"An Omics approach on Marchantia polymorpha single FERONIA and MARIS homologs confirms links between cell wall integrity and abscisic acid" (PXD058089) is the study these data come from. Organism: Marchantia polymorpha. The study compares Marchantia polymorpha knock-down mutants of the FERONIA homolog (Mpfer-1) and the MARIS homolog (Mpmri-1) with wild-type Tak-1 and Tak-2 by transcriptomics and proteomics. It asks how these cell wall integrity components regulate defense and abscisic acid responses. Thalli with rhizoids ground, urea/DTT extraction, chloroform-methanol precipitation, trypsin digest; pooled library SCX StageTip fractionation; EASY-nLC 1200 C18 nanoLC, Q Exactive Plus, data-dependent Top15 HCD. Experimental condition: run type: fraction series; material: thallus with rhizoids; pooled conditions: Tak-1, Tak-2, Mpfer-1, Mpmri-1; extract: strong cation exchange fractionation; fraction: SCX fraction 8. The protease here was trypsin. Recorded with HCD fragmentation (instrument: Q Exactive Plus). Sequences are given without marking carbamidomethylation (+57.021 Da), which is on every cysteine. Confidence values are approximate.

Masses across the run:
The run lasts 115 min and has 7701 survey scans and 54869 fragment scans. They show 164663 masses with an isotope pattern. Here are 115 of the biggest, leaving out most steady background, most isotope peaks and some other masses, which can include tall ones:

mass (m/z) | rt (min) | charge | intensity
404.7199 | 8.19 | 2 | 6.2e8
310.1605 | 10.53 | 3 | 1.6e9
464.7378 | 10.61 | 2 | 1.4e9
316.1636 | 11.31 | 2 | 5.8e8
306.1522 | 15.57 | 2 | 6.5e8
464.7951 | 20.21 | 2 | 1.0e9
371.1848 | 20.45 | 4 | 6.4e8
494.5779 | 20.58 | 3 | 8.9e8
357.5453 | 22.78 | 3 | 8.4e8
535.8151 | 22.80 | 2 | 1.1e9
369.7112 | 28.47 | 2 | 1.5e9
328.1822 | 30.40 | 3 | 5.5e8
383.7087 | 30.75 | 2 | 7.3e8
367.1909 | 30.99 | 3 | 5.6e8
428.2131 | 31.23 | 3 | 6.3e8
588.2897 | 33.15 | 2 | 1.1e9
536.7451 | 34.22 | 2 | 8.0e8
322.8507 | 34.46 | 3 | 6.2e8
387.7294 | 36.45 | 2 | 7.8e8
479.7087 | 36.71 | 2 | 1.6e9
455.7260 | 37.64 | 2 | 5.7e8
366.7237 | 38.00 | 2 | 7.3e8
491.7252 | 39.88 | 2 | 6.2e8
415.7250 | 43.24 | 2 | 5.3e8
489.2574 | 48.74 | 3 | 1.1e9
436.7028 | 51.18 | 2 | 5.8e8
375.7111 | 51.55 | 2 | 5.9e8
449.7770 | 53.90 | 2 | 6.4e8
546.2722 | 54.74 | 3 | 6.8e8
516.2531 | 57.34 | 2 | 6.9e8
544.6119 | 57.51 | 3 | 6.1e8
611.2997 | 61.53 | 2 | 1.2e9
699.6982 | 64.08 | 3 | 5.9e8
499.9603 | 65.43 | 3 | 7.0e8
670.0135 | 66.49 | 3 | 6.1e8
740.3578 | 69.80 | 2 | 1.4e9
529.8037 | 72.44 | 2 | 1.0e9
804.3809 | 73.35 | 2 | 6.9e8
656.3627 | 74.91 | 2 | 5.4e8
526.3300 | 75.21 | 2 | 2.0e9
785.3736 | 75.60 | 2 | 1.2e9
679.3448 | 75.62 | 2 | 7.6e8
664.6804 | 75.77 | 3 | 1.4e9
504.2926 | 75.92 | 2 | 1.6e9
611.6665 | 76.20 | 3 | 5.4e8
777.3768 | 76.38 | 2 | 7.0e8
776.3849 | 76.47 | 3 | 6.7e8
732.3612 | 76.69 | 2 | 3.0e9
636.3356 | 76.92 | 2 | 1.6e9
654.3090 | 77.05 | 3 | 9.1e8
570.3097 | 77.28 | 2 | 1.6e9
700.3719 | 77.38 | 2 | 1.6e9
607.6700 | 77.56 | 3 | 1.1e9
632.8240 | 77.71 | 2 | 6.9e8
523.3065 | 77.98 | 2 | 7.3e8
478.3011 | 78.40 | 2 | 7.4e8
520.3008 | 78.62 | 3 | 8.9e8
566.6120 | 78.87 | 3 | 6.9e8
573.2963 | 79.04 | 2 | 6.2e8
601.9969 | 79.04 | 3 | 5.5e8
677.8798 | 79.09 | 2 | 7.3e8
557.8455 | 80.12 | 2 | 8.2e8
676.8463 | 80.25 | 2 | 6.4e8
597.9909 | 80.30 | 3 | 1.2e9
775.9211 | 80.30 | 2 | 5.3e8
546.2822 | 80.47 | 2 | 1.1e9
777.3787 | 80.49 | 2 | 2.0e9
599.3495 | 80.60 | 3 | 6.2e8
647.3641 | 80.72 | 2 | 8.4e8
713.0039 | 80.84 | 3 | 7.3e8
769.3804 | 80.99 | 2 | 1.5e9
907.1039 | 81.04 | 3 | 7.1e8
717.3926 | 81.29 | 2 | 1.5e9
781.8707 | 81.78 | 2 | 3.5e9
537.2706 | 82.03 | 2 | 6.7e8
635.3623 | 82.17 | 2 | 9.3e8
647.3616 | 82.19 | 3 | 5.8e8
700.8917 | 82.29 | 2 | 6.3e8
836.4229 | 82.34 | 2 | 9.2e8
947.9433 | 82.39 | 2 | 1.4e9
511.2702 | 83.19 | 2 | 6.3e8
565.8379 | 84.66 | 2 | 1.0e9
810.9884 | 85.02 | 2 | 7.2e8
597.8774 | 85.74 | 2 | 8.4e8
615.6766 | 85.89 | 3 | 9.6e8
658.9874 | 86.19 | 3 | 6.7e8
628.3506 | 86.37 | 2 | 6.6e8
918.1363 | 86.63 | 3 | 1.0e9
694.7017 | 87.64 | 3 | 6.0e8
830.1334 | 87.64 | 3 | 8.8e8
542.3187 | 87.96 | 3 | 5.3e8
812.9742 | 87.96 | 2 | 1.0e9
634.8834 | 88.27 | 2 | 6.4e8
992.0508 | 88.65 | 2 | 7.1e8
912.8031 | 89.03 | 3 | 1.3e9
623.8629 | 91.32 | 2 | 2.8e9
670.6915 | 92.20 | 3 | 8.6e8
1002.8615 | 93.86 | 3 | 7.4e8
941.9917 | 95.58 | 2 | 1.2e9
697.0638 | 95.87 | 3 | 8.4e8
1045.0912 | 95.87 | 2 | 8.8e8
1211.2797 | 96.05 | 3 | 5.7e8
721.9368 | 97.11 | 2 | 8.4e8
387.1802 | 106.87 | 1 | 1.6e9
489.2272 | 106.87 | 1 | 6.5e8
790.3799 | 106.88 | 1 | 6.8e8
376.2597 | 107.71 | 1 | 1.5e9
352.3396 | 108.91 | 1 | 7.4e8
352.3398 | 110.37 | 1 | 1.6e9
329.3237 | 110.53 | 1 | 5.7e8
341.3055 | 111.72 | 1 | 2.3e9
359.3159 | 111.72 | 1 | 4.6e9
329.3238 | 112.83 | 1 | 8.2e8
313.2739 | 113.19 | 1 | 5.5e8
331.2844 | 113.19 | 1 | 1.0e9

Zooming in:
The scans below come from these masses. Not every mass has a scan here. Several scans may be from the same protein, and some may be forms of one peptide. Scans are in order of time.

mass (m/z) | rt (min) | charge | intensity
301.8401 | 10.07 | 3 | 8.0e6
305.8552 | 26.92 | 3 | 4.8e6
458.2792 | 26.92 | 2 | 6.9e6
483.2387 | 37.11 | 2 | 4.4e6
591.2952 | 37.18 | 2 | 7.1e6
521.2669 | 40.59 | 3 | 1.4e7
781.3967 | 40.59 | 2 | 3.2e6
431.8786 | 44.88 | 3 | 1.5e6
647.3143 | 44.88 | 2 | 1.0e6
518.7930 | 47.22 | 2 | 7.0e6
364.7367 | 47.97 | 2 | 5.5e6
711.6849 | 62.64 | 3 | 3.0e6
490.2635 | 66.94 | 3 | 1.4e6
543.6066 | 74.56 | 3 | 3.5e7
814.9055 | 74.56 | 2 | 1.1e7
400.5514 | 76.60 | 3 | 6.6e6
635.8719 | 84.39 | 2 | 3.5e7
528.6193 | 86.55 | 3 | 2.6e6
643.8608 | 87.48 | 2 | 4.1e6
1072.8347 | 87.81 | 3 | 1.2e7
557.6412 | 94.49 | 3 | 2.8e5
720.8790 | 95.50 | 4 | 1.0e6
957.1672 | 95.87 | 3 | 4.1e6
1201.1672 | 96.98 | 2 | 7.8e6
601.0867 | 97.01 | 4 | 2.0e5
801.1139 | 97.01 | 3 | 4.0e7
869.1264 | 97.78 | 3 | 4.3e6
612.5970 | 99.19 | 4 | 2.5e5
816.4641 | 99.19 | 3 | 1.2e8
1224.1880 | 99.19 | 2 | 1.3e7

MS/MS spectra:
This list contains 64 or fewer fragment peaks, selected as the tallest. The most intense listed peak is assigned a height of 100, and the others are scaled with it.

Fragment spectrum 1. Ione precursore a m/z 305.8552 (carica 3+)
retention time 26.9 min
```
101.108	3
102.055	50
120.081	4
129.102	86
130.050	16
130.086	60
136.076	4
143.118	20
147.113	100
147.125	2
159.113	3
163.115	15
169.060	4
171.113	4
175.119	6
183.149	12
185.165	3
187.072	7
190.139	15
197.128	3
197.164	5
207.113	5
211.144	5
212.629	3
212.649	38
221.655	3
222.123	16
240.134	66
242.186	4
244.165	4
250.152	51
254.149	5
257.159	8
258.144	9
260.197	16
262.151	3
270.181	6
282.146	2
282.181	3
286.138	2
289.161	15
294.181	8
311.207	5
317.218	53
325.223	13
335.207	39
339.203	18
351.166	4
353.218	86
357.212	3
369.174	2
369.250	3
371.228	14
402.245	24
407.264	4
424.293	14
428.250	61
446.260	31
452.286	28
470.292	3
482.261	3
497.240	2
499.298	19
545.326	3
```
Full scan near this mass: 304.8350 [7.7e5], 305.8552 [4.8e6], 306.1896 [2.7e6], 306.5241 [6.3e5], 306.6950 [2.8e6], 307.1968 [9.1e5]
Ion assignments: 147.113 = y1; 260.197 = y2; 317.218 = y3; 159.113 = y3^2; 446.260 = y4; 545.326 = y5; 258.144 = b2; 371.228 = b3; 470.292 = b4; 129.102 = y1-18; 130.086 = y1-17; 242.186 = y2-18; 428.250 = y4-18; 240.134 = b2-18; 353.218 = b3-18; 452.286 = b4-18; 102.055 = a1; 143.118 = internal-GL-28; 169.060 = internal-EG-18; 171.113 = internal-GL; 187.072 = internal-EG; 286.138 = internal-VEG; 101.108 = K immonium
Possible identities:
- EKIVEGLK (99%)

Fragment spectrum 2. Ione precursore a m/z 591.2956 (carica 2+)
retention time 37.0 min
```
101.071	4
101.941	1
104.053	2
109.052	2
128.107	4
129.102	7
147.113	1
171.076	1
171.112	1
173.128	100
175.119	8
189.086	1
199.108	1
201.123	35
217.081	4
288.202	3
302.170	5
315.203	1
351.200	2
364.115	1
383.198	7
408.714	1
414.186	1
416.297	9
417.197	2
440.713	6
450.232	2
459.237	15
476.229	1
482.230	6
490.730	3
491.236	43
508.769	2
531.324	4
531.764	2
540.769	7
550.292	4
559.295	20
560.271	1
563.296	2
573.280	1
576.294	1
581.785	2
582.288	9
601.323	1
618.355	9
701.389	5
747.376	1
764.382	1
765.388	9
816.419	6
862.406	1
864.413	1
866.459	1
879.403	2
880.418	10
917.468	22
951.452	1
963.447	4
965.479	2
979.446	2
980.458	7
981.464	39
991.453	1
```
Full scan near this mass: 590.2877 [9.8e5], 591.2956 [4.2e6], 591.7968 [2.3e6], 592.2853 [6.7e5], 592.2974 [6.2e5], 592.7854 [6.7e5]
Ion assignments: 175.119 = y1; 288.202 = y2; 416.297 = y3; 531.324 = y4; 618.355 = y5; 765.388 = y6; 383.198 = y6^2; 880.418 = y7; 440.713 = y7^2; 981.464 = y8; 491.236 = y8^2; 540.769 = y9^2; 201.123 = b2; 302.170 = b3; 417.197 = b4; 601.323 = y5-17; 701.389 = y6-64; 747.376 = y6-18; 351.200 = y6-64^2; 816.419 = y7-64; 862.406 = y7-18; 408.714 = y7-64^2; 917.468 = y8-64; 963.447 = y8-18; 459.237 = y8-64^2; 482.230 = y8-18^2; 508.769 = y9-64^2; 531.764 = y9-18^2; 173.128 = a2; 559.295 = p-64^2; 582.288 = p-18^2; 189.086 = internal-TD-28; 217.081 = internal-TD; 364.115 = internal-TDM[Oxidation]; 104.053 = M immonium
Possible identities:
- TVTDM[Oxidation]SDKLR (99%)

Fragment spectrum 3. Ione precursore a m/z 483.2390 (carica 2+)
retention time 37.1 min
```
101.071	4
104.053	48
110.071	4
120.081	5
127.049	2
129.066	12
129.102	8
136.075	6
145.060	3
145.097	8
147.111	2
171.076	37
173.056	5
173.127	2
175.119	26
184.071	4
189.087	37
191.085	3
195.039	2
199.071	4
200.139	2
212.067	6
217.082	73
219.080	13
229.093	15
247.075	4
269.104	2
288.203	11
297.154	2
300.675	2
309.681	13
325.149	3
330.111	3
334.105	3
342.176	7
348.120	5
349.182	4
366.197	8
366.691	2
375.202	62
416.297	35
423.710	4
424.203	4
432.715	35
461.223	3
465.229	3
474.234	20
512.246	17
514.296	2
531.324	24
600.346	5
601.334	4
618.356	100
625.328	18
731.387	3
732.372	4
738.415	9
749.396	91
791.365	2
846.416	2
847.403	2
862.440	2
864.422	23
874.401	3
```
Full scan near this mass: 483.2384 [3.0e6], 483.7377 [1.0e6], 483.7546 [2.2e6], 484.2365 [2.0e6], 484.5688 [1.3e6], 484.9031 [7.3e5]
Compared with scan 2, the neutral mass is about 216.11 Da lighter. The peaks in common include scan 2's y1, y2, y3, y4 and y5. Moved by the same mass, divided by the ion's charge: that scan's y9^2 to 432.715 (y7^2 here).
Ion assignments: 175.119 = y1; 288.203 = y2; 416.297 = y3; 531.324 = y4; 618.356 = y5; 309.681 = y5^2; 749.396 = y6; 375.202 = y6^2; 864.422 = y7; 432.715 = y7^2; 217.082 = b2; 348.120 = b3; 791.365 = b7; 514.296 = y4-17; 600.346 = y5-18; 601.334 = y5-17; 300.675 = y5-18^2; 731.387 = y6-18; 732.372 = y6-17; 366.197 = y6-18^2; 366.691 = y6-17^2; 846.416 = y7-18; 847.403 = y7-17; 423.710 = y7-18^2; 424.203 = y7-17^2; 199.071 = b2-18; 330.111 = b3-18; 189.087 = a2; 474.234 = p-18^2; 191.085 = internal-MS-28; 219.080 = internal-MS; 247.075 = internal-DM; 334.105 = internal-DMS; 104.053 = M immonium
Possible identities:
- TDMSDKLR (99%)

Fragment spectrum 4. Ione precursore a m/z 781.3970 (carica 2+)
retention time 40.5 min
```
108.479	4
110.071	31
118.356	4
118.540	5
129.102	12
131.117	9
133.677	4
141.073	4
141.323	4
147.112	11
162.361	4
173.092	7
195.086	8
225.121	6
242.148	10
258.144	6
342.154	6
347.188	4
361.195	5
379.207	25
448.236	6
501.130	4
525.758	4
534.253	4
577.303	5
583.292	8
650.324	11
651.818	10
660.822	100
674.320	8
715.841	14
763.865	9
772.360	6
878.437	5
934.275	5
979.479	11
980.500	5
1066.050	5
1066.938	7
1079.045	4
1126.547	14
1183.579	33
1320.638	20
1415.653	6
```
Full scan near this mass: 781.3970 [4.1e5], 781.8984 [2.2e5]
Ion assignments: 147.112 = y1; 347.188 = y3; 448.236 = y4; 650.324 = y6; 878.437 = y8; 979.479 = y9; 1126.547 = y10; 1183.579 = y11; 1320.638 = y12; 660.822 = y12^2; 242.148 = b2; 379.207 = b3; 583.292 = b5; 1415.653 = b13; 129.102 = y1-18; 258.144 = y2-18; 651.818 = y12-18^2; 715.841 = y13-18^2; 225.121 = b2-17; 361.195 = b3-18; 173.092 = internal-TA; 195.086 = internal-HG; 342.154 = internal-HGF; 110.071 = H immonium
Possible identities:
- IQHGFTEVTTTAEK (99%)

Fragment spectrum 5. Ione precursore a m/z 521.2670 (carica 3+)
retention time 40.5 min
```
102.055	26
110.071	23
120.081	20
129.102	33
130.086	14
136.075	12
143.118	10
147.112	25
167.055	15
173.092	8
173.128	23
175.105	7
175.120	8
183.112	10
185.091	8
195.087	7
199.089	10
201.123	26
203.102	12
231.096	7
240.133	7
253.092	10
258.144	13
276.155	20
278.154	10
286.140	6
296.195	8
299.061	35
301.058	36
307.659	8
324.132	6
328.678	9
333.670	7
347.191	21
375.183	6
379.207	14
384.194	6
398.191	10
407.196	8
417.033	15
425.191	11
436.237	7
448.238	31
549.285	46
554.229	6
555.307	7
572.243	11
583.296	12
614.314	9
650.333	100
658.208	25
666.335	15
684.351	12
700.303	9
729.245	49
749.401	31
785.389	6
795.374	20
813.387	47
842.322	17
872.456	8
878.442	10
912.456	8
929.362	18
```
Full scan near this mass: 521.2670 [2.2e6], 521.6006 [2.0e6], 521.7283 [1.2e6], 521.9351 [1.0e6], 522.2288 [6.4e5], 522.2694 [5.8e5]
Same neutral mass as scan 4, at another charge and at about the same time. Recurring here: that scan's b3, b5, y1, y3, y4, y6 and y8.
Ion assignments: 147.112 = y1; 276.155 = y2; 347.191 = y3; 448.238 = y4; 549.285 = y5; 650.333 = y6; 749.401 = y7; 878.442 = y8; 379.207 = b3; 583.296 = b5; 684.351 = b6; 813.387 = b7; 407.196 = b7^2; 912.456 = b8; 129.102 = y1-18; 130.086 = y1-17; 258.144 = y2-18; 666.335 = b6-18; 333.670 = b6-18^2; 795.374 = b7-18; 398.191 = b7-18^2; 785.389 = a7; 173.092 = internal-TA; 173.128 = internal-VT-28; 175.105 = internal-TT-28; 183.112 = internal-VT-18; 185.091 = internal-TT-18; 195.087 = internal-HG; 201.123 = internal-VT; 203.102 = internal-TT; 231.096 = internal-TE; 375.183 = internal-TTTA; 102.055 = E immonium; 110.071 = H immonium; 120.081 = F immonium
Possible identities:
- IQHGFTEVTTTAEK (99%)

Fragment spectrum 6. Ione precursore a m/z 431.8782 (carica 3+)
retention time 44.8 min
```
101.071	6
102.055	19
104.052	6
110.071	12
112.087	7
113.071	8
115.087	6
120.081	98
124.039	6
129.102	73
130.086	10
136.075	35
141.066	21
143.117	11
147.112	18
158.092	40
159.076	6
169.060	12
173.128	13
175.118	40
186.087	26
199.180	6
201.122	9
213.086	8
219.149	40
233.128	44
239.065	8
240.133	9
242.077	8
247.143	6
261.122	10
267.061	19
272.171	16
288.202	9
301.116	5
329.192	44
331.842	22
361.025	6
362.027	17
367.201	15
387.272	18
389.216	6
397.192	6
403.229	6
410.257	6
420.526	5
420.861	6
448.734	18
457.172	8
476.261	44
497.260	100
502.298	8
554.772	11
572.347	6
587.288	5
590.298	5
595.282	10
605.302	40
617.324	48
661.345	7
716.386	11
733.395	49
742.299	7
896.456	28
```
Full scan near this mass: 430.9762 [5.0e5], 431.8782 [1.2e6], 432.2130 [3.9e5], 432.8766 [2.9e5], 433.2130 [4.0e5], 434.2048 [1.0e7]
Ion assignments: 175.118 = y1; 272.171 = y2; 329.192 = y3; 476.261 = y4; 605.302 = y5; 733.395 = y6; 367.201 = y6^2; 896.456 = y7; 448.734 = y7^2; 497.260 = y8^2; 331.842 = y8^3; 554.772 = y9^2; 590.298 = y10^2; 186.087 = b2; 301.116 = b3; 587.288 = y5-18; 169.060 = b2-17; 158.092 = a2; 213.086 = internal-DP; 233.128 = internal-PY-28; 261.122 = internal-PY; 389.216 = internal-PYK; 102.055 = E immonium; 112.087 = R-17 immonium; 120.081 = F immonium; 136.075 = Y immonium
Possible identities:
- NADPYKEFGPR (99%)

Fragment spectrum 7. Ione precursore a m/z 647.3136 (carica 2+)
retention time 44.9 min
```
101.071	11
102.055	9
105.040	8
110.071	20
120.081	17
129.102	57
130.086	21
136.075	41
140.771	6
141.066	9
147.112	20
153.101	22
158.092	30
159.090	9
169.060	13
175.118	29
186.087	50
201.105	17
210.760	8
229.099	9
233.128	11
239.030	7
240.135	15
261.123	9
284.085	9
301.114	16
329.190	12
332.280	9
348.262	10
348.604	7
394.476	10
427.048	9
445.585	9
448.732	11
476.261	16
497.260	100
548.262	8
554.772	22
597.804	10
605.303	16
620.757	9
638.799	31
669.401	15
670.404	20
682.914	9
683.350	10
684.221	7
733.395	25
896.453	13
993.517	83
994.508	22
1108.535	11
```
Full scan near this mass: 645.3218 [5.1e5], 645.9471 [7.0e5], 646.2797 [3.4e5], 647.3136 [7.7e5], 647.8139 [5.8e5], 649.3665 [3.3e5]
Same neutral mass as scan 6, in a different charge state and at about the same time. The peaks in common include scan 6's y3, y4, y5, y6, y7, y7^2, y8^2 and y9^2.
Ion assignments: 175.118 = y1; 329.190 = y3; 476.261 = y4; 605.303 = y5; 733.395 = y6; 896.453 = y7; 448.732 = y7^2; 993.517 = y8; 497.260 = y8^2; 1108.535 = y9; 554.772 = y9^2; 186.087 = b2; 301.114 = b3; 169.060 = b2-17; 284.085 = b3-17; 158.092 = a2; 638.799 = p-17^2; 233.128 = internal-PY-28; 261.123 = internal-PY; 102.055 = E immonium; 120.081 = F immonium; 136.075 = Y immonium
Possible identities:
- NADPYKEFGPR (99%)

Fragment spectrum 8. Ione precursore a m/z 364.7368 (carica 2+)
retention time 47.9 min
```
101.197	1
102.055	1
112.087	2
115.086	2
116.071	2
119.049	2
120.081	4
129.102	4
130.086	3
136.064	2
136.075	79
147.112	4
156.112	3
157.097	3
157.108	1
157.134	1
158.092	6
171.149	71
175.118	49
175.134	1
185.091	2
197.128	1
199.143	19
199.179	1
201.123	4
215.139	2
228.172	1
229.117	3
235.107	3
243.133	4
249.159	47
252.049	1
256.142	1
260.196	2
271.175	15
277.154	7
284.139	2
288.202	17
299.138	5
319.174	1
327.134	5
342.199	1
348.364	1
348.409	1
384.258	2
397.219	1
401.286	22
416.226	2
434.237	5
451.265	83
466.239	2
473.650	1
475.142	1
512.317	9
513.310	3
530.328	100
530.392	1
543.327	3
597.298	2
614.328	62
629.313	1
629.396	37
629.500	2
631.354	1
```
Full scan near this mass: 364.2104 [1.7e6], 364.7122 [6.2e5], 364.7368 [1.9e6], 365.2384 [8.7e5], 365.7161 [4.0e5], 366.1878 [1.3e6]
Ion assignments: no ion series assigned
Possible identities: unknown

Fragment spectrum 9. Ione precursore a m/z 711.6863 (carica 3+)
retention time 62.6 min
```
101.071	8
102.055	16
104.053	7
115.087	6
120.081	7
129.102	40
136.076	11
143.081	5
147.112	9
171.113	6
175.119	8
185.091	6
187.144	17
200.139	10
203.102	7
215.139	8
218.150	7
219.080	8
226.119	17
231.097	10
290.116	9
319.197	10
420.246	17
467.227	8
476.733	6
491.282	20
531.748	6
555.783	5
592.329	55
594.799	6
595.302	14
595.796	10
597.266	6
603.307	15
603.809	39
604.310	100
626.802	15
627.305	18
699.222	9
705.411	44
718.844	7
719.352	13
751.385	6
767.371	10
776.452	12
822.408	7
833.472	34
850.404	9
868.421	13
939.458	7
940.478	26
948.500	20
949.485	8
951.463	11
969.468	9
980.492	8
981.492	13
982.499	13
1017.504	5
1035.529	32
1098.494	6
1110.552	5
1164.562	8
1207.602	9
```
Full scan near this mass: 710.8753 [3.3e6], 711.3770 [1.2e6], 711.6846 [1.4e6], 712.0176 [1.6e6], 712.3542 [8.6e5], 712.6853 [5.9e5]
Ion assignments: 147.112 = y1; 218.150 = y2; 319.197 = y3; 420.246 = y4; 491.282 = y5; 592.329 = y6; 705.411 = y7; 776.452 = y8; 833.472 = y9; 948.500 = y10; 1035.529 = y11; 1164.562 = y12; 597.266 = b5; 767.371 = b7; 868.421 = b8; 969.468 = b9; 129.102 = y1-18; 200.139 = y2-18; 850.404 = b8-18; 951.463 = b9-18; 102.055 = E immonium; 104.053 = M immonium; 136.076 = Y immonium
Possible identities:
- KYSMSLGTTESDGALTATTAK (99%)

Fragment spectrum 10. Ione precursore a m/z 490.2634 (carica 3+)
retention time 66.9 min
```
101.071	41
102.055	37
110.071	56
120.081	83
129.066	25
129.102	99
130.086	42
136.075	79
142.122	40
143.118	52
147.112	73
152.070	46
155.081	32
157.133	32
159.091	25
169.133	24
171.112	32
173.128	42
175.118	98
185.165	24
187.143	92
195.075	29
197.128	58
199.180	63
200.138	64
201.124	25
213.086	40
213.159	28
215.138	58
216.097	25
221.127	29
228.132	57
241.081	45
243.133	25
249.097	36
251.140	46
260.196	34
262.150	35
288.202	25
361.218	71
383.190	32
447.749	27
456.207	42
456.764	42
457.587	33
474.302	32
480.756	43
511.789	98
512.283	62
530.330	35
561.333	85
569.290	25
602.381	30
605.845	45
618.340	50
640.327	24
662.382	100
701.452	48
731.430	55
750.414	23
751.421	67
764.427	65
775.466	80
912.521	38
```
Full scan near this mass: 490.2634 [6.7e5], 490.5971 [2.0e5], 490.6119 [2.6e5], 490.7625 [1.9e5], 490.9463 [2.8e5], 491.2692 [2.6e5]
Ion assignments: 175.118 = y1; 262.150 = y2; 361.218 = y3; 474.302 = y4; 561.333 = y5; 662.382 = y6; 775.466 = y7; 912.521 = y8; 456.764 = y8^2; 605.845 = y11^2; 511.789 = y9-18^2; 512.283 = y9-17^2; 241.081 = b2-18; 102.055 = a1; 101.071 = Q immonium; 110.071 = H immonium
Possible identities:
- EEAVQHLTSLVSR (99%)

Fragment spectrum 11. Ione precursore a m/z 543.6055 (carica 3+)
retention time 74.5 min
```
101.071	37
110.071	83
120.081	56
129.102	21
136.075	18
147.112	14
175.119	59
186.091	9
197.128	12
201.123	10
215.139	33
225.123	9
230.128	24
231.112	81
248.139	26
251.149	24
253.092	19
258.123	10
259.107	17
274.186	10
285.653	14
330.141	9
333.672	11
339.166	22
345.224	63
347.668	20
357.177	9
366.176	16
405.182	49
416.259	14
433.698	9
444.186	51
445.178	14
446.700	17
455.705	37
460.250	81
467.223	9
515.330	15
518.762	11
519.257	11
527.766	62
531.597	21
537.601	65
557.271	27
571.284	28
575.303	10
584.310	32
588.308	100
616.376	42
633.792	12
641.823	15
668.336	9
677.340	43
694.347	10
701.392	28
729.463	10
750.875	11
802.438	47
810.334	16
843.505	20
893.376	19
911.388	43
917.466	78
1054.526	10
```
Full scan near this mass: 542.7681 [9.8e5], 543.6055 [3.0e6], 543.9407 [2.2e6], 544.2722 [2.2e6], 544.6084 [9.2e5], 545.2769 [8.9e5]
Ion assignments: 175.119 = y1; 274.186 = y2; 345.224 = y3; 460.250 = y4; 588.308 = y5; 701.392 = y6; 802.438 = y7; 917.466 = y8; 1054.526 = y9; 527.766 = y9^2; 584.310 = y10^2; 641.823 = y11^2; 677.340 = y12^2; 750.875 = y13^2; 571.284 = y5-17; 285.653 = y5-18^2; 518.762 = y9-18^2; 519.257 = y9-17^2; 575.303 = y10-18^2; 668.336 = y12-18^2; 258.123 = b2-18; 259.107 = b2-17; 330.141 = b3-17; 444.186 = b4-18; 557.271 = b5-18; 347.668 = b6-18^2; 810.334 = b7-17; 405.182 = b7-18^2; 911.388 = b8-17; 455.705 = b8-18^2; 633.792 = b11-18^2; 101.071 = a1; 248.139 = a2; 537.601 = p-18^3; 197.128 = internal-TL-18; 215.139 = internal-TL; 251.149 = internal-LH; 253.092 = internal-HD; 357.177 = internal-LQD; 366.176 = internal-DLH; 467.223 = internal-LHDT; 110.071 = H immonium; 120.081 = F immonium
Possible identities:
- QFADLHDTLQDAVR (99%)

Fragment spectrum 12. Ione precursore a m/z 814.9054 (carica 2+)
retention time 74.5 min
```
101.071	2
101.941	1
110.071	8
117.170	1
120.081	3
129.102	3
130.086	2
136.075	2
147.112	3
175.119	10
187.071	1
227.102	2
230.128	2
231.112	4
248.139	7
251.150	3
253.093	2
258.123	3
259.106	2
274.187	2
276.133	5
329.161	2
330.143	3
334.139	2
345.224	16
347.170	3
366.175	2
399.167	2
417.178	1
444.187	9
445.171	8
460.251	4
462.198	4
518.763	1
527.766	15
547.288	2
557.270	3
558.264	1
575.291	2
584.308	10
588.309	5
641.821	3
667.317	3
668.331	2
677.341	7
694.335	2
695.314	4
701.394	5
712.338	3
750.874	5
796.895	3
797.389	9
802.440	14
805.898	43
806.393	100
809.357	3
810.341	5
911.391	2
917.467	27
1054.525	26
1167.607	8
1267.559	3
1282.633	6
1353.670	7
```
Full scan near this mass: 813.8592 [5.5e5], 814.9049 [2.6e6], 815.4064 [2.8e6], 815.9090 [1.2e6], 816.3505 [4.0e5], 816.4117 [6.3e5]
The same neutral mass as scan 11, in a different charge state and at about the same time. Shared peaks include scan 11's y7, y8, y9, y9^2, y10^2, y11^2, y12^2 and y13^2.
Ion assignments: 175.119 = y1; 274.187 = y2; 345.224 = y3; 460.251 = y4; 588.309 = y5; 701.394 = y6; 802.440 = y7; 917.467 = y8; 1054.525 = y9; 527.766 = y9^2; 1167.607 = y10; 584.308 = y10^2; 1282.633 = y11; 641.821 = y11^2; 1353.670 = y12; 677.341 = y12^2; 750.874 = y13^2; 276.133 = b2; 347.170 = b3; 462.198 = b4; 712.338 = b6; 518.763 = y9-18^2; 668.331 = y12-18^2; 258.123 = b2-18; 259.106 = b2-17; 329.161 = b3-18; 330.143 = b3-17; 444.187 = b4-18; 445.171 = b4-17; 557.270 = b5-18; 694.335 = b6-18; 695.314 = b6-17; 809.357 = b7-18; 810.341 = b7-17; 911.391 = b8-17; 1267.559 = b11-17; 101.071 = a1; 248.139 = a2; 805.898 = p-18^2; 806.393 = p-17^2; 187.071 = internal-AD; 251.150 = internal-LH; 253.093 = internal-HD; 334.139 = internal-FAD; 366.175 = internal-DLH; 110.071 = H immonium; 120.081 = F immonium
Possible identities:
- QFADLHDTLQDAVR (99%)

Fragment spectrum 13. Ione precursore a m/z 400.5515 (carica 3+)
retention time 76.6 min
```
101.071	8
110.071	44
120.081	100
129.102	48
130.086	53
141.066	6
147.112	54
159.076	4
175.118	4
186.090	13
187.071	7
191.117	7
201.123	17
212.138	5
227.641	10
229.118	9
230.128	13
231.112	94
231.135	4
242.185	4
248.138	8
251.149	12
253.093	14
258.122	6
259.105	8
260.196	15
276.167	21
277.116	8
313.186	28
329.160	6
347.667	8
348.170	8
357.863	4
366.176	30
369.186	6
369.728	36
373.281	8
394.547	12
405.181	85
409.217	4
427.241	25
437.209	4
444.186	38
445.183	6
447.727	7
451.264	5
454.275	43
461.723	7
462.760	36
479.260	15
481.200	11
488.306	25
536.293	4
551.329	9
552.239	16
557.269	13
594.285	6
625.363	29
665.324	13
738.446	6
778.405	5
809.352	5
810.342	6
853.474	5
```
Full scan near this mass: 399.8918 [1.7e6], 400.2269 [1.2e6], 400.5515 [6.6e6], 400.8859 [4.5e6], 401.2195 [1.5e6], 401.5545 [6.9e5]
Ion assignments: 147.112 = y1; 260.196 = y2; 373.281 = y3; 488.306 = y4; 625.363 = y5; 313.186 = y5^2; 738.446 = y6; 369.728 = y6^2; 853.474 = y7; 427.241 = y7^2; 462.760 = y8^2; 536.293 = y9^2; 357.863 = y9^3; 129.102 = y1-18; 130.086 = y1-17; 242.185 = y2-18; 258.122 = b2-18; 259.105 = b2-17; 329.160 = b3-18; 444.186 = b4-18; 557.269 = b5-18; 347.667 = b6-18^2; 809.352 = b7-18; 810.342 = b7-17; 405.181 = b7-18^2; 461.723 = b8-18^2; 101.071 = a1; 248.138 = a2; 394.547 = p-18^3; 159.076 = internal-AD-28; 187.071 = internal-AD; 201.123 = internal-DL-28; 229.118 = internal-DL; 251.149 = internal-LH; 253.093 = internal-HD; 366.176 = internal-DLH; 437.209 = internal-ADLH; 479.260 = internal-LHDI; 481.200 = internal-DLHD; 110.071 = H immonium; 120.081 = F immonium
Possible identities:
- QFADLHDILK (99%)

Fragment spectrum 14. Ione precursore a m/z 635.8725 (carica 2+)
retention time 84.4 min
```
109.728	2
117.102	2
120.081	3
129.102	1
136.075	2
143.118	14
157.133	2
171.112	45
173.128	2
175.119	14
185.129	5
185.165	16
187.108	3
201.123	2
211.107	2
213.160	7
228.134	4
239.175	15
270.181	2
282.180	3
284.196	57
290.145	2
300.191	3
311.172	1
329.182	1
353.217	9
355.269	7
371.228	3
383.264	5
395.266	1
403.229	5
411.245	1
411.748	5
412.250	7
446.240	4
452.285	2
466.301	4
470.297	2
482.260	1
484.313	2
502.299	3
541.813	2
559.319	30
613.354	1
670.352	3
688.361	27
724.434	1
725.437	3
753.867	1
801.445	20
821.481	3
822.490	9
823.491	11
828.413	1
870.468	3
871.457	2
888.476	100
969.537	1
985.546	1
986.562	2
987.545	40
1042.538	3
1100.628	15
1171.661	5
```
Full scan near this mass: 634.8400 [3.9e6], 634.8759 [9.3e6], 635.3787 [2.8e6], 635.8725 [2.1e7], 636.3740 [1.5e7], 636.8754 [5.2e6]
Ion assignments: 175.119 = y1; 290.145 = y2; 403.229 = y3; 502.299 = y4; 559.319 = y5; 688.361 = y6; 801.445 = y7; 888.476 = y8; 987.545 = y9; 1100.628 = y10; 1171.661 = y11; 171.112 = b2; 284.196 = b3; 383.264 = b4; 470.297 = b5; 670.352 = y6-18; 870.468 = y8-18; 871.457 = y8-17; 969.537 = y9-18; 541.813 = y10-18^2; 452.285 = b5-18; 143.118 = a2; 355.269 = a4; 157.133 = internal-AL-28; 173.128 = internal-SL-28; 185.129 = internal-AL; 185.165 = internal-LV-28; 187.108 = internal-VS; 201.123 = internal-SL; 213.160 = internal-LV; 270.181 = internal-GVI; 282.180 = internal-LVS-18; 300.191 = internal-LVS; 371.228 = internal-ALVS
Possible identities:
- VALVSLEGVIDR (99%)

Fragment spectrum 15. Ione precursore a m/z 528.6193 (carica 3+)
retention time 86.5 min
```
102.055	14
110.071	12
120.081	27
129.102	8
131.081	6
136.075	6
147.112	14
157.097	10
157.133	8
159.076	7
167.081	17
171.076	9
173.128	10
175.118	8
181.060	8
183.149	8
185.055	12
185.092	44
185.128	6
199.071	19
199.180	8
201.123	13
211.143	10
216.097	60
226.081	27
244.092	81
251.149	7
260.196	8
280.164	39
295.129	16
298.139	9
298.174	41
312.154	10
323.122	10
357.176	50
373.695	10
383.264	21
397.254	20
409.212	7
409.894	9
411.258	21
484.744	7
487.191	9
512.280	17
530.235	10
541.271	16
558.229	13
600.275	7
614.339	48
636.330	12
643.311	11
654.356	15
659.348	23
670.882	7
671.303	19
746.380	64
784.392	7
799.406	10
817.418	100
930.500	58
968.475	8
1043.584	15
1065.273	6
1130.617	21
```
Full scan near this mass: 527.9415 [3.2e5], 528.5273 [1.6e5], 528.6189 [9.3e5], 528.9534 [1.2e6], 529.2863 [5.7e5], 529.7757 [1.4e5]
Ion assignments: 147.112 = y1; 260.196 = y2; 397.254 = y3; 512.280 = y4; 659.348 = y5; 746.380 = y6; 373.695 = y6^2; 817.418 = y7; 409.212 = y7^2; 930.500 = y8; 1043.584 = y9; 1130.617 = y10; 614.339 = y11^2; 409.894 = y11^3; 670.882 = y12^2; 244.092 = b2; 357.176 = b3; 129.102 = y1-18; 799.406 = y7-18; 226.081 = b2-18; 636.330 = b6-18; 216.097 = a2; 131.081 = internal-AS-28; 157.097 = internal-PS-28; 157.133 = internal-IA-28; 159.076 = internal-AS; 167.081 = internal-PS-18; 173.128 = internal-SI-28; 183.149 = internal-LP-28; 185.092 = internal-PS; 185.128 = internal-IA; 201.123 = internal-SI; 211.143 = internal-LP; 251.149 = internal-HI; 280.164 = internal-LPS-18; 298.174 = internal-LPS; 411.258 = internal-LPSI; 487.191 = internal-SFDH; 102.055 = E immonium; 110.071 = H immonium; 120.081 = F immonium
Possible identities:
- NELPSIIASFDHIK (99%)

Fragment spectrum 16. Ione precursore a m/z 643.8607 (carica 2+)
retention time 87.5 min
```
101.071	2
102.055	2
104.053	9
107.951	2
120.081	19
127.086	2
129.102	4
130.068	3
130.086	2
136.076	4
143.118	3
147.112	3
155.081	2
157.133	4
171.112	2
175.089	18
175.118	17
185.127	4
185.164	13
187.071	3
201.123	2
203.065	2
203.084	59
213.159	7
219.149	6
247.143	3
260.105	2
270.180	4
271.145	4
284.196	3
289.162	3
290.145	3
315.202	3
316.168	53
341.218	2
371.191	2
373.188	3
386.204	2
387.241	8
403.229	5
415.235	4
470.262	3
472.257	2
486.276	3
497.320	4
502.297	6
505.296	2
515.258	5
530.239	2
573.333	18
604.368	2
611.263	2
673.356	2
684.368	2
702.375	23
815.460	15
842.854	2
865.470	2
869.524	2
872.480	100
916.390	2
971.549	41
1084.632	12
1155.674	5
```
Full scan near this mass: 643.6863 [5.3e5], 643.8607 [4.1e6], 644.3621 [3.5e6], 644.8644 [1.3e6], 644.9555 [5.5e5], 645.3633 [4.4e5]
Ion assignments: 175.118 = y1; 290.145 = y2; 403.229 = y3; 502.297 = y4; 573.333 = y5; 702.375 = y6; 815.460 = y7; 872.480 = y8; 971.549 = y9; 486.276 = y9^2; 1084.632 = y10; 1155.674 = y11; 203.084 = b2; 316.168 = b3; 415.235 = b4; 472.257 = b5; 386.204 = y3-17; 684.368 = y6-18; 175.089 = a2; 387.241 = a4; 143.118 = internal-GL-28; 157.133 = internal-AL-28; 171.112 = internal-GL; 185.127 = internal-AL; 185.164 = internal-LV-28; 213.159 = internal-LV; 270.180 = internal-LVG; 284.196 = internal-ALV; 341.218 = internal-ALVG; 371.191 = internal-GLEA; 102.055 = E immonium; 104.053 = M immonium
Possible identities:
- MALVGLEAVIDR (99%)

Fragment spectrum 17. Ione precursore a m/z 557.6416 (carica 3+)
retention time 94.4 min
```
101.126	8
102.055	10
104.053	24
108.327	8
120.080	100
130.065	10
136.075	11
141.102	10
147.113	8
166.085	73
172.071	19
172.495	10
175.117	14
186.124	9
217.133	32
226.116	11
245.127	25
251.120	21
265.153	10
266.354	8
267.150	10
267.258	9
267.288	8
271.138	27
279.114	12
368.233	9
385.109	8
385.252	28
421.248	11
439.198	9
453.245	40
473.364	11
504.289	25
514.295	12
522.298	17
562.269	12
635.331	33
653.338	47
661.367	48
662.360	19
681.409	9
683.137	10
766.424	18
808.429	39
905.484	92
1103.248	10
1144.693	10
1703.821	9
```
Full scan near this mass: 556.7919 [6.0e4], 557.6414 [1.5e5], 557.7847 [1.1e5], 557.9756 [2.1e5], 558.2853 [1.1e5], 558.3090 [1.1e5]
Ion assignments: 175.117 = y1; 385.252 = y3; 514.295 = y4; 661.367 = y5; 808.429 = y6; 905.484 = y7; 453.245 = y7^2; 421.248 = b4; 522.298 = b5; 653.338 = b6; 766.424 = b7; 368.233 = y3-17; 504.289 = b5-18; 635.331 = b6-18; 217.133 = internal-MI-28; 245.127 = internal-MI; 102.055 = E immonium; 104.053 = M immonium; 120.080 = F immonium
Possible identities:
- HGILTMIPFFEPIR (50%)
- HGIITMIPFFEPIR (50%)
These differ only by I and L, which have the same mass.

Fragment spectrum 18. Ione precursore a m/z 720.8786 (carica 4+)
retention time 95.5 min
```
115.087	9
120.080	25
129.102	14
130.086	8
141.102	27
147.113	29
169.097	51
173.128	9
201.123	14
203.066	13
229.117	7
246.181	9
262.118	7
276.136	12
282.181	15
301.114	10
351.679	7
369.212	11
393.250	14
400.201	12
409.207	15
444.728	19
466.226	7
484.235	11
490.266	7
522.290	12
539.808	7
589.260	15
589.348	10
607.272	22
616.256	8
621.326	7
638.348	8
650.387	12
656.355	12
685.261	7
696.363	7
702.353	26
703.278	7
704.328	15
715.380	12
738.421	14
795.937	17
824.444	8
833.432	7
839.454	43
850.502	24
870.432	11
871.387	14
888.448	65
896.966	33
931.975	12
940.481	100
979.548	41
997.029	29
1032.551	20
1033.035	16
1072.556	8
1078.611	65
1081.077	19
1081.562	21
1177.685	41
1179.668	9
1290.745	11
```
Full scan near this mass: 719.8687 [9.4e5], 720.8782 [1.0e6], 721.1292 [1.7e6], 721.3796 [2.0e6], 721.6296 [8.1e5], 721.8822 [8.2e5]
Ion assignments: 147.113 = y1; 246.181 = y2; 393.250 = y3; 522.290 = y4; 650.387 = y5; 850.502 = y7; 979.548 = y8; 1078.611 = y9; 539.808 = y9^2; 1177.685 = y10; 589.348 = y10^2; 1290.745 = y11; 738.421 = y13^2; 795.937 = y14^2; 839.454 = y15^2; 896.966 = y16^2; 940.481 = y17^2; 997.029 = y18^2; 1032.551 = y19^2; 1081.077 = y20^2; 276.136 = b2; 607.272 = b5; 409.207 = b7^2; 888.448 = b8; 444.728 = b8^2; 129.102 = y1-18; 130.086 = y1-17; 931.975 = y17-17^2; 1072.556 = y20-17^2; 589.260 = b5-18; 702.353 = b6-18; 351.679 = b6-18^2; 400.201 = b7-18^2; 824.444 = b8-64; 870.432 = b8-18; 141.102 = internal-PA-28; 169.097 = internal-PA; 173.128 = internal-LS-28; 201.123 = internal-LS; 203.066 = internal-SD; 229.117 = internal-VE; 282.181 = internal-LPA; 301.114 = internal-DAN; 369.212 = internal-PALS; 120.080 = F immonium
Possible identities:
- M[Oxidation]KTETLPALSDSDANLVVESLKEFVK (99%)

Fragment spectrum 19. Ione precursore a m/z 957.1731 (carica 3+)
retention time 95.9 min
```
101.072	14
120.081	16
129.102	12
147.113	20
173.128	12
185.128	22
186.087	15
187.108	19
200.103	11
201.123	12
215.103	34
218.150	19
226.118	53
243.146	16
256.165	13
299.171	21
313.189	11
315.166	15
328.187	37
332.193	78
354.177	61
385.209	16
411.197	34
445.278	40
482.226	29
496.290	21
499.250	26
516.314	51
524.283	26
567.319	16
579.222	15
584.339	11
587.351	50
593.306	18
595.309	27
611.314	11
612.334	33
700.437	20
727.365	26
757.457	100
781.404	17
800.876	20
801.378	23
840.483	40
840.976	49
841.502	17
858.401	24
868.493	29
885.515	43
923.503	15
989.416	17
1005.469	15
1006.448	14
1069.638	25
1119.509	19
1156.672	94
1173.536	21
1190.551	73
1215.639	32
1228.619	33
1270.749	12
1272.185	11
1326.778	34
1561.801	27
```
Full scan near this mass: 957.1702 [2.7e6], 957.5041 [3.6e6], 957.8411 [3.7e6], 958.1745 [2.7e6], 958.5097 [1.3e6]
Ion assignments: 147.113 = y1; 218.150 = y2; 332.193 = y3; 445.278 = y4; 516.314 = y5; 587.351 = y6; 700.437 = y7; 757.457 = y8; 885.515 = y9; 1069.638 = y11; 1156.672 = y12; 1326.778 = y14; 840.483 = y17^2; 185.128 = b2; 256.165 = b3; 385.209 = b4; 499.250 = b5; 612.334 = b6; 727.365 = b7; 858.401 = b8; 1005.469 = b9; 1119.509 = b10; 1190.551 = b11; 129.102 = y1-18; 201.123 = y2-17; 315.166 = y3-17; 868.493 = y9-17; 482.226 = b5-17; 595.309 = b6-17; 584.339 = a6; 186.087 = internal-NA; 200.103 = internal-AQ; 226.118 = internal-PQ; 299.171 = internal-QGI; 313.189 = internal-IAQ; 354.177 = internal-PQQ; 411.197 = internal-NAPQ; 524.283 = internal-PQQGI; 611.314 = internal-PQQGIS; 101.072 = Q immonium; 120.081 = F immonium
Possible identities:
- IAAENIDMFNAPQQGISIAQGLAAINAK (90%)

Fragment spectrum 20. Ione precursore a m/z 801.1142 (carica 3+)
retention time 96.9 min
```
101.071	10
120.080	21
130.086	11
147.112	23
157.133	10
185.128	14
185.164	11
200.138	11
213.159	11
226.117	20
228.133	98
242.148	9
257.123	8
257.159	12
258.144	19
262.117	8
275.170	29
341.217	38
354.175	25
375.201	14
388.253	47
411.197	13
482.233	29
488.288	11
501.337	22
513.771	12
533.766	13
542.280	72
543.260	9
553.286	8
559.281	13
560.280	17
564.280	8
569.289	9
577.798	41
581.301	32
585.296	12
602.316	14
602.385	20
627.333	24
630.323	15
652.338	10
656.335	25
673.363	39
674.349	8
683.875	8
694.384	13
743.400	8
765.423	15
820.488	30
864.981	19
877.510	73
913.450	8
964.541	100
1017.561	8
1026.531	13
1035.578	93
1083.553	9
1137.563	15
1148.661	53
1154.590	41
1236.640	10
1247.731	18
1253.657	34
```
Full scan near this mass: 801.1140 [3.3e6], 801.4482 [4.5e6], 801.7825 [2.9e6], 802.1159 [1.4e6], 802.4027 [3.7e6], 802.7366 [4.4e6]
Ion assignments: 147.112 = y1; 275.170 = y2; 388.253 = y3; 501.337 = y4; 602.385 = y5; 820.488 = y7; 877.510 = y8; 964.541 = y9; 1035.578 = y10; 1148.661 = y11; 1247.731 = y12; 864.981 = y17^2; 228.133 = b2; 341.217 = b3; 488.288 = b4; 673.363 = b6; 1026.531 = b9; 1083.553 = b10; 1154.590 = b11; 1253.657 = b12; 130.086 = y1-17; 257.159 = y2-18; 258.144 = y2-17; 1017.561 = y10-18; 585.296 = b5-17; 656.335 = b6-17; 1137.563 = b11-17; 1236.640 = b12-17; 200.138 = a2; 157.133 = internal-IA-28; 185.128 = internal-IA; 185.164 = internal-VI-28; 213.159 = internal-VI; 226.117 = internal-PQ; 242.148 = internal-IQ; 257.123 = internal-QQ; 262.117 = internal-FN; 354.175 = internal-PQQ; 375.201 = internal-NIF; 411.197 = internal-NAPQ; 482.233 = internal-PQQGA; 581.301 = internal-PQQGAV; 101.071 = Q immonium; 120.080 = F immonium
Possible identities:
- INIFNAPQQGAVIASGFATIIQK (99%)

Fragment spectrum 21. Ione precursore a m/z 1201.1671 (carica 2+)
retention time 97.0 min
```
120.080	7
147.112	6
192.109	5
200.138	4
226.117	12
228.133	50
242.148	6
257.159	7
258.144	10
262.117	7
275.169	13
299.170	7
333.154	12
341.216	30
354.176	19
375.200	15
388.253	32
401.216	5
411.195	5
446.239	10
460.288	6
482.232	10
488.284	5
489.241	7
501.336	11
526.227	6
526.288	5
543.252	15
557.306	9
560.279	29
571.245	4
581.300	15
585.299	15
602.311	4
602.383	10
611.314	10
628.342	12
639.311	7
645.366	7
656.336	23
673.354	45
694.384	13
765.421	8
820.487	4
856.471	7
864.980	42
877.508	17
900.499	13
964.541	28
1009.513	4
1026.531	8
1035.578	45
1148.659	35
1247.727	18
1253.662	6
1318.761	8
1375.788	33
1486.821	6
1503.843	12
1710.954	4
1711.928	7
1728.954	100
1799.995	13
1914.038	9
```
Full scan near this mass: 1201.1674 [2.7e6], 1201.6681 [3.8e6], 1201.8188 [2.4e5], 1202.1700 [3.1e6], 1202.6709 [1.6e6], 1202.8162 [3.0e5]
Same neutral mass as scan 20, in a different charge state and at about the same time. Shared peaks include that scan's y5, y7, y8, y9, y10, y11, y12 and y17^2.
Ion assignments: 147.112 = y1; 275.169 = y2; 388.253 = y3; 501.336 = y4; 602.383 = y5; 820.487 = y7; 877.508 = y8; 964.541 = y9; 1035.578 = y10; 1148.659 = y11; 1247.727 = y12; 1318.761 = y13; 1375.788 = y14; 1503.843 = y15; 1728.954 = y17; 864.980 = y17^2; 1799.995 = y18; 900.499 = y18^2; 1914.038 = y19; 228.133 = b2; 341.216 = b3; 488.284 = b4; 1026.531 = b9; 1253.662 = b12; 257.159 = y2-18; 258.144 = y2-17; 1486.821 = y15-17; 1710.954 = y17-18; 1711.928 = y17-17; 856.471 = y17-17^2; 585.299 = b5-17; 656.336 = b6-17; 1009.513 = b9-17; 200.138 = a2; 460.288 = a4; 226.117 = internal-PQ; 242.148 = internal-IQ; 262.117 = internal-FN; 333.154 = internal-FNA; 354.176 = internal-PQQ; 375.200 = internal-NIF; 411.195 = internal-NAPQ; 446.239 = internal-IFNA; 482.232 = internal-PQQGA; 489.241 = internal-NIFN; 581.300 = internal-PQQGAV; 120.080 = F immonium
Possible identities:
- INIFNAPQQGAVIASGFATIIQK (99%)

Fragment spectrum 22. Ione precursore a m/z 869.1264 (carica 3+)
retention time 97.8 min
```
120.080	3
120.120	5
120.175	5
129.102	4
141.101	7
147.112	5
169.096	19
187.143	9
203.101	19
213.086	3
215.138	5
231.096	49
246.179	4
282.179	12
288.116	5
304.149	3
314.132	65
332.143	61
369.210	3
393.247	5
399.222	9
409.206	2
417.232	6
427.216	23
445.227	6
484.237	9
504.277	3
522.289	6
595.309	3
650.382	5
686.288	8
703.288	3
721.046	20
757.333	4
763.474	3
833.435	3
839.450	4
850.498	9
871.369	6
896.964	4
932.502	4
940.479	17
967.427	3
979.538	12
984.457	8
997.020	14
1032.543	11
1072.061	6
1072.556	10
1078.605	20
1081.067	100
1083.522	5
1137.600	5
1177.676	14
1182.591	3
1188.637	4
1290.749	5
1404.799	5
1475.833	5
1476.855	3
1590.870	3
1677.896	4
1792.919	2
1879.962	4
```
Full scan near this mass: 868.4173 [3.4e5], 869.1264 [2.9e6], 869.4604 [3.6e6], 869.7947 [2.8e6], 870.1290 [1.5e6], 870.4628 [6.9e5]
Against scan 18, the neutral mass is about 275.13 Da lighter. The peaks in common include that scan's y10, y11, y15^2, y16^2, y17^2, y18^2, y19^2 and y20^2. Moved by the same mass: that scan's b5 to 332.143 (b3 here).
Ion assignments: 147.112 = y1; 246.179 = y2; 393.247 = y3; 522.289 = y4; 650.382 = y5; 850.498 = y7; 979.538 = y8; 1078.605 = y9; 1177.676 = y10; 1290.749 = y11; 1404.799 = y12; 1475.833 = y13; 1590.870 = y14; 1677.896 = y15; 839.450 = y15^2; 1792.919 = y16; 896.964 = y16^2; 1879.962 = y17; 940.479 = y17^2; 997.020 = y18^2; 1032.543 = y19^2; 1081.067 = y20^2; 1137.600 = y21^2; 231.096 = b2; 332.143 = b3; 445.227 = b4; 129.102 = y1-18; 504.277 = y4-18; 1072.061 = y20-18^2; 1072.556 = y20-17^2; 213.086 = b2-18; 314.132 = b3-18; 427.216 = b4-18; 595.309 = b6-18; 203.101 = a2; 304.149 = a3; 417.232 = a4; 141.101 = internal-PA-28; 169.096 = internal-PA; 187.143 = internal-TL-28; 215.138 = internal-TL; 282.179 = internal-LPA; 369.210 = internal-PALS; 484.237 = internal-PALSD; 120.080 = F immonium
Possible identities:
- TETLPALSDSDANLVVESLKEFVK (99%)

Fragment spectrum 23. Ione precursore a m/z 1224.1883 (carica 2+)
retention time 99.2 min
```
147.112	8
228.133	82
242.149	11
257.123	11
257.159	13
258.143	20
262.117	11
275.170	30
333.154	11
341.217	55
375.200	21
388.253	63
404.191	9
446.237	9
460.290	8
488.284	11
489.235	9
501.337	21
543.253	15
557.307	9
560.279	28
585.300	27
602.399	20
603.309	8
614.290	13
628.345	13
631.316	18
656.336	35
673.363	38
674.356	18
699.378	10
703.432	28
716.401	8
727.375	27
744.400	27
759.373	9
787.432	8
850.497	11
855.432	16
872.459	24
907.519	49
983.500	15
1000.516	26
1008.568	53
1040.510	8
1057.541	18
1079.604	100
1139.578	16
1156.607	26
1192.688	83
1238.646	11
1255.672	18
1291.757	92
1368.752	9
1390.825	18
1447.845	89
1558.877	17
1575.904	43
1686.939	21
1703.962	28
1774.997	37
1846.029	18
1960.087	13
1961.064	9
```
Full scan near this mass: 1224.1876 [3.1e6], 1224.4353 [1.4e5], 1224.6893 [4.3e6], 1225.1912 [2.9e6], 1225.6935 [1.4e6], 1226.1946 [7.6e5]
Ion assignments: 147.112 = y1; 275.170 = y2; 388.253 = y3; 501.337 = y4; 703.432 = y6; 850.497 = y7; 907.519 = y8; 1008.568 = y9; 1079.604 = y10; 1192.688 = y11; 1291.757 = y12; 1390.825 = y13; 1447.845 = y14; 1575.904 = y15; 1703.962 = y16; 1774.997 = y17; 1846.029 = y18; 1960.087 = y19; 228.133 = b2; 341.217 = b3; 488.284 = b4; 673.363 = b6; 744.400 = b7; 872.459 = b8; 1000.516 = b9; 1057.541 = b10; 1156.607 = b11; 1255.672 = b12; 1368.752 = b13; 257.159 = y2-18; 258.143 = y2-17; 1558.877 = y15-17; 1686.939 = y16-17; 585.300 = b5-17; 656.336 = b6-17; 727.375 = b7-17; 855.432 = b8-17; 1040.510 = b10-17; 1139.578 = b11-17; 1238.646 = b12-17; 460.290 = a4; 716.401 = a7; 242.149 = internal-IQ; 257.123 = internal-QQ; 262.117 = internal-FN; 333.154 = internal-FNA; 375.200 = internal-NIF; 404.191 = internal-FNAA; 446.237 = internal-IFNA
Possible identities:
- INIFNAAQQGVVIATGFTTIIQK (99%)

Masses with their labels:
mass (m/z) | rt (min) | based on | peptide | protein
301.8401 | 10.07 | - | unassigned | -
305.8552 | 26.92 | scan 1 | EKIVEGLK | a variant or close relative of Uncharacterized protein (A0A2R6WC40)
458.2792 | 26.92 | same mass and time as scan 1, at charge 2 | EKIVEGLK | a variant or close relative of Uncharacterized protein (A0A2R6WC40)
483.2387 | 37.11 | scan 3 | TDMSDKLR | Uncharacterized protein (A0A2R6WC40)
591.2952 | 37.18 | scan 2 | TVTDM[Oxidation]SDKLR | Uncharacterized protein (A0A2R6WC40)
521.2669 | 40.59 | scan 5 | IQHGFTEVTTTAEK | a variant or close relative of Uncharacterized protein (A0A2R6WC40)
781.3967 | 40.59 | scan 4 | IQHGFTEVTTTAEK | a variant or close relative of Uncharacterized protein (A0A2R6WC40)
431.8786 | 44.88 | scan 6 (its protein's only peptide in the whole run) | NADPYKEFGPR | Phospholipid/glycerol acyltransferase domain-containing protein (A0A176WID5) (rests on one peptide)
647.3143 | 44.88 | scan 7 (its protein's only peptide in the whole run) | NADPYKEFGPR | Phospholipid/glycerol acyltransferase domain-containing protein (A0A176WID5) (rests on one peptide)
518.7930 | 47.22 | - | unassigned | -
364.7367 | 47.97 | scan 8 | unassigned | -
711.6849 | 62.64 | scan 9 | KYSMSLGTTESDGALTATTAK | Uncharacterized protein (A0A2R6WC40)
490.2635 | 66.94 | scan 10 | EEAVQHLTSLVSR | Macrophage erythroblast attacher (A0A176W0V9)
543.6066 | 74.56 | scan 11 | QFADLHDTLQDAVR | Uncharacterized protein (A0A2R6WC40)
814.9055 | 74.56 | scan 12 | QFADLHDTLQDAVR | Uncharacterized protein (A0A2R6WC40)
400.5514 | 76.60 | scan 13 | QFADLHDILK | a variant or close relative of Uncharacterized protein (A0A2R6WC40)
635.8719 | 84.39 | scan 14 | VALVSLEGVIDR | a variant or close relative of Uncharacterized protein (A0A2R6WC40)
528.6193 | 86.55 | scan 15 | NELPSIIASFDHIK | a variant or close relative of Uncharacterized protein (A0A2R6WC40)
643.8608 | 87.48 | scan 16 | MALVGLEAVIDR | a variant or close relative of Uncharacterized protein (A0A2R6WC40)
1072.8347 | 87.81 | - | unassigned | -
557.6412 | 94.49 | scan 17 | HGILTMIPFFEPIR (I or L uncertain) | a variant or close relative of Uncharacterized protein (A0A2R6WC40)
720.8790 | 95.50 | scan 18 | M[Oxidation]KTETLPALSDSDANLVVESLKEFVK | Uncharacterized protein (A0A2R6WC40)
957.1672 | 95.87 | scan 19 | IAAENIDMFNAPQQGISIAQGLAAINAK | Uncharacterized protein (A0A2R6WC40)
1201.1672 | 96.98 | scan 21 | INIFNAPQQGAVIASGFATIIQK | a variant or close relative of Uncharacterized protein (A0A2R6WC40)
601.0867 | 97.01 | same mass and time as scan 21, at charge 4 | INIFNAPQQGAVIASGFATIIQK | a variant or close relative of Uncharacterized protein (A0A2R6WC40)
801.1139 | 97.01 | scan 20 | INIFNAPQQGAVIASGFATIIQK | a variant or close relative of Uncharacterized protein (A0A2R6WC40)
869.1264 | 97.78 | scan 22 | TETLPALSDSDANLVVESLKEFVK | Uncharacterized protein (A0A2R6WC40)
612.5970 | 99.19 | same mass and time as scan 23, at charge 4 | INIFNAAQQGVVIATGFTTIIQK | Uncharacterized protein (A0A2R6WC40)
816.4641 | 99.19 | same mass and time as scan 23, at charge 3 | INIFNAAQQGVVIATGFTTIIQK | Uncharacterized protein (A0A2R6WC40)
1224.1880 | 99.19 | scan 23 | INIFNAAQQGVVIATGFTTIIQK | Uncharacterized protein (A0A2R6WC40)

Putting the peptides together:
- Scans 1, 2, 3, 4, 5, 9, 11, 12, 13, 14, 15, 16, 17, 18, 19, 20, 21, 22 and 23: 16 peptides of Uncharacterized protein (MARPO_0112s0050, A0A2R6WC40) or of its close relatives.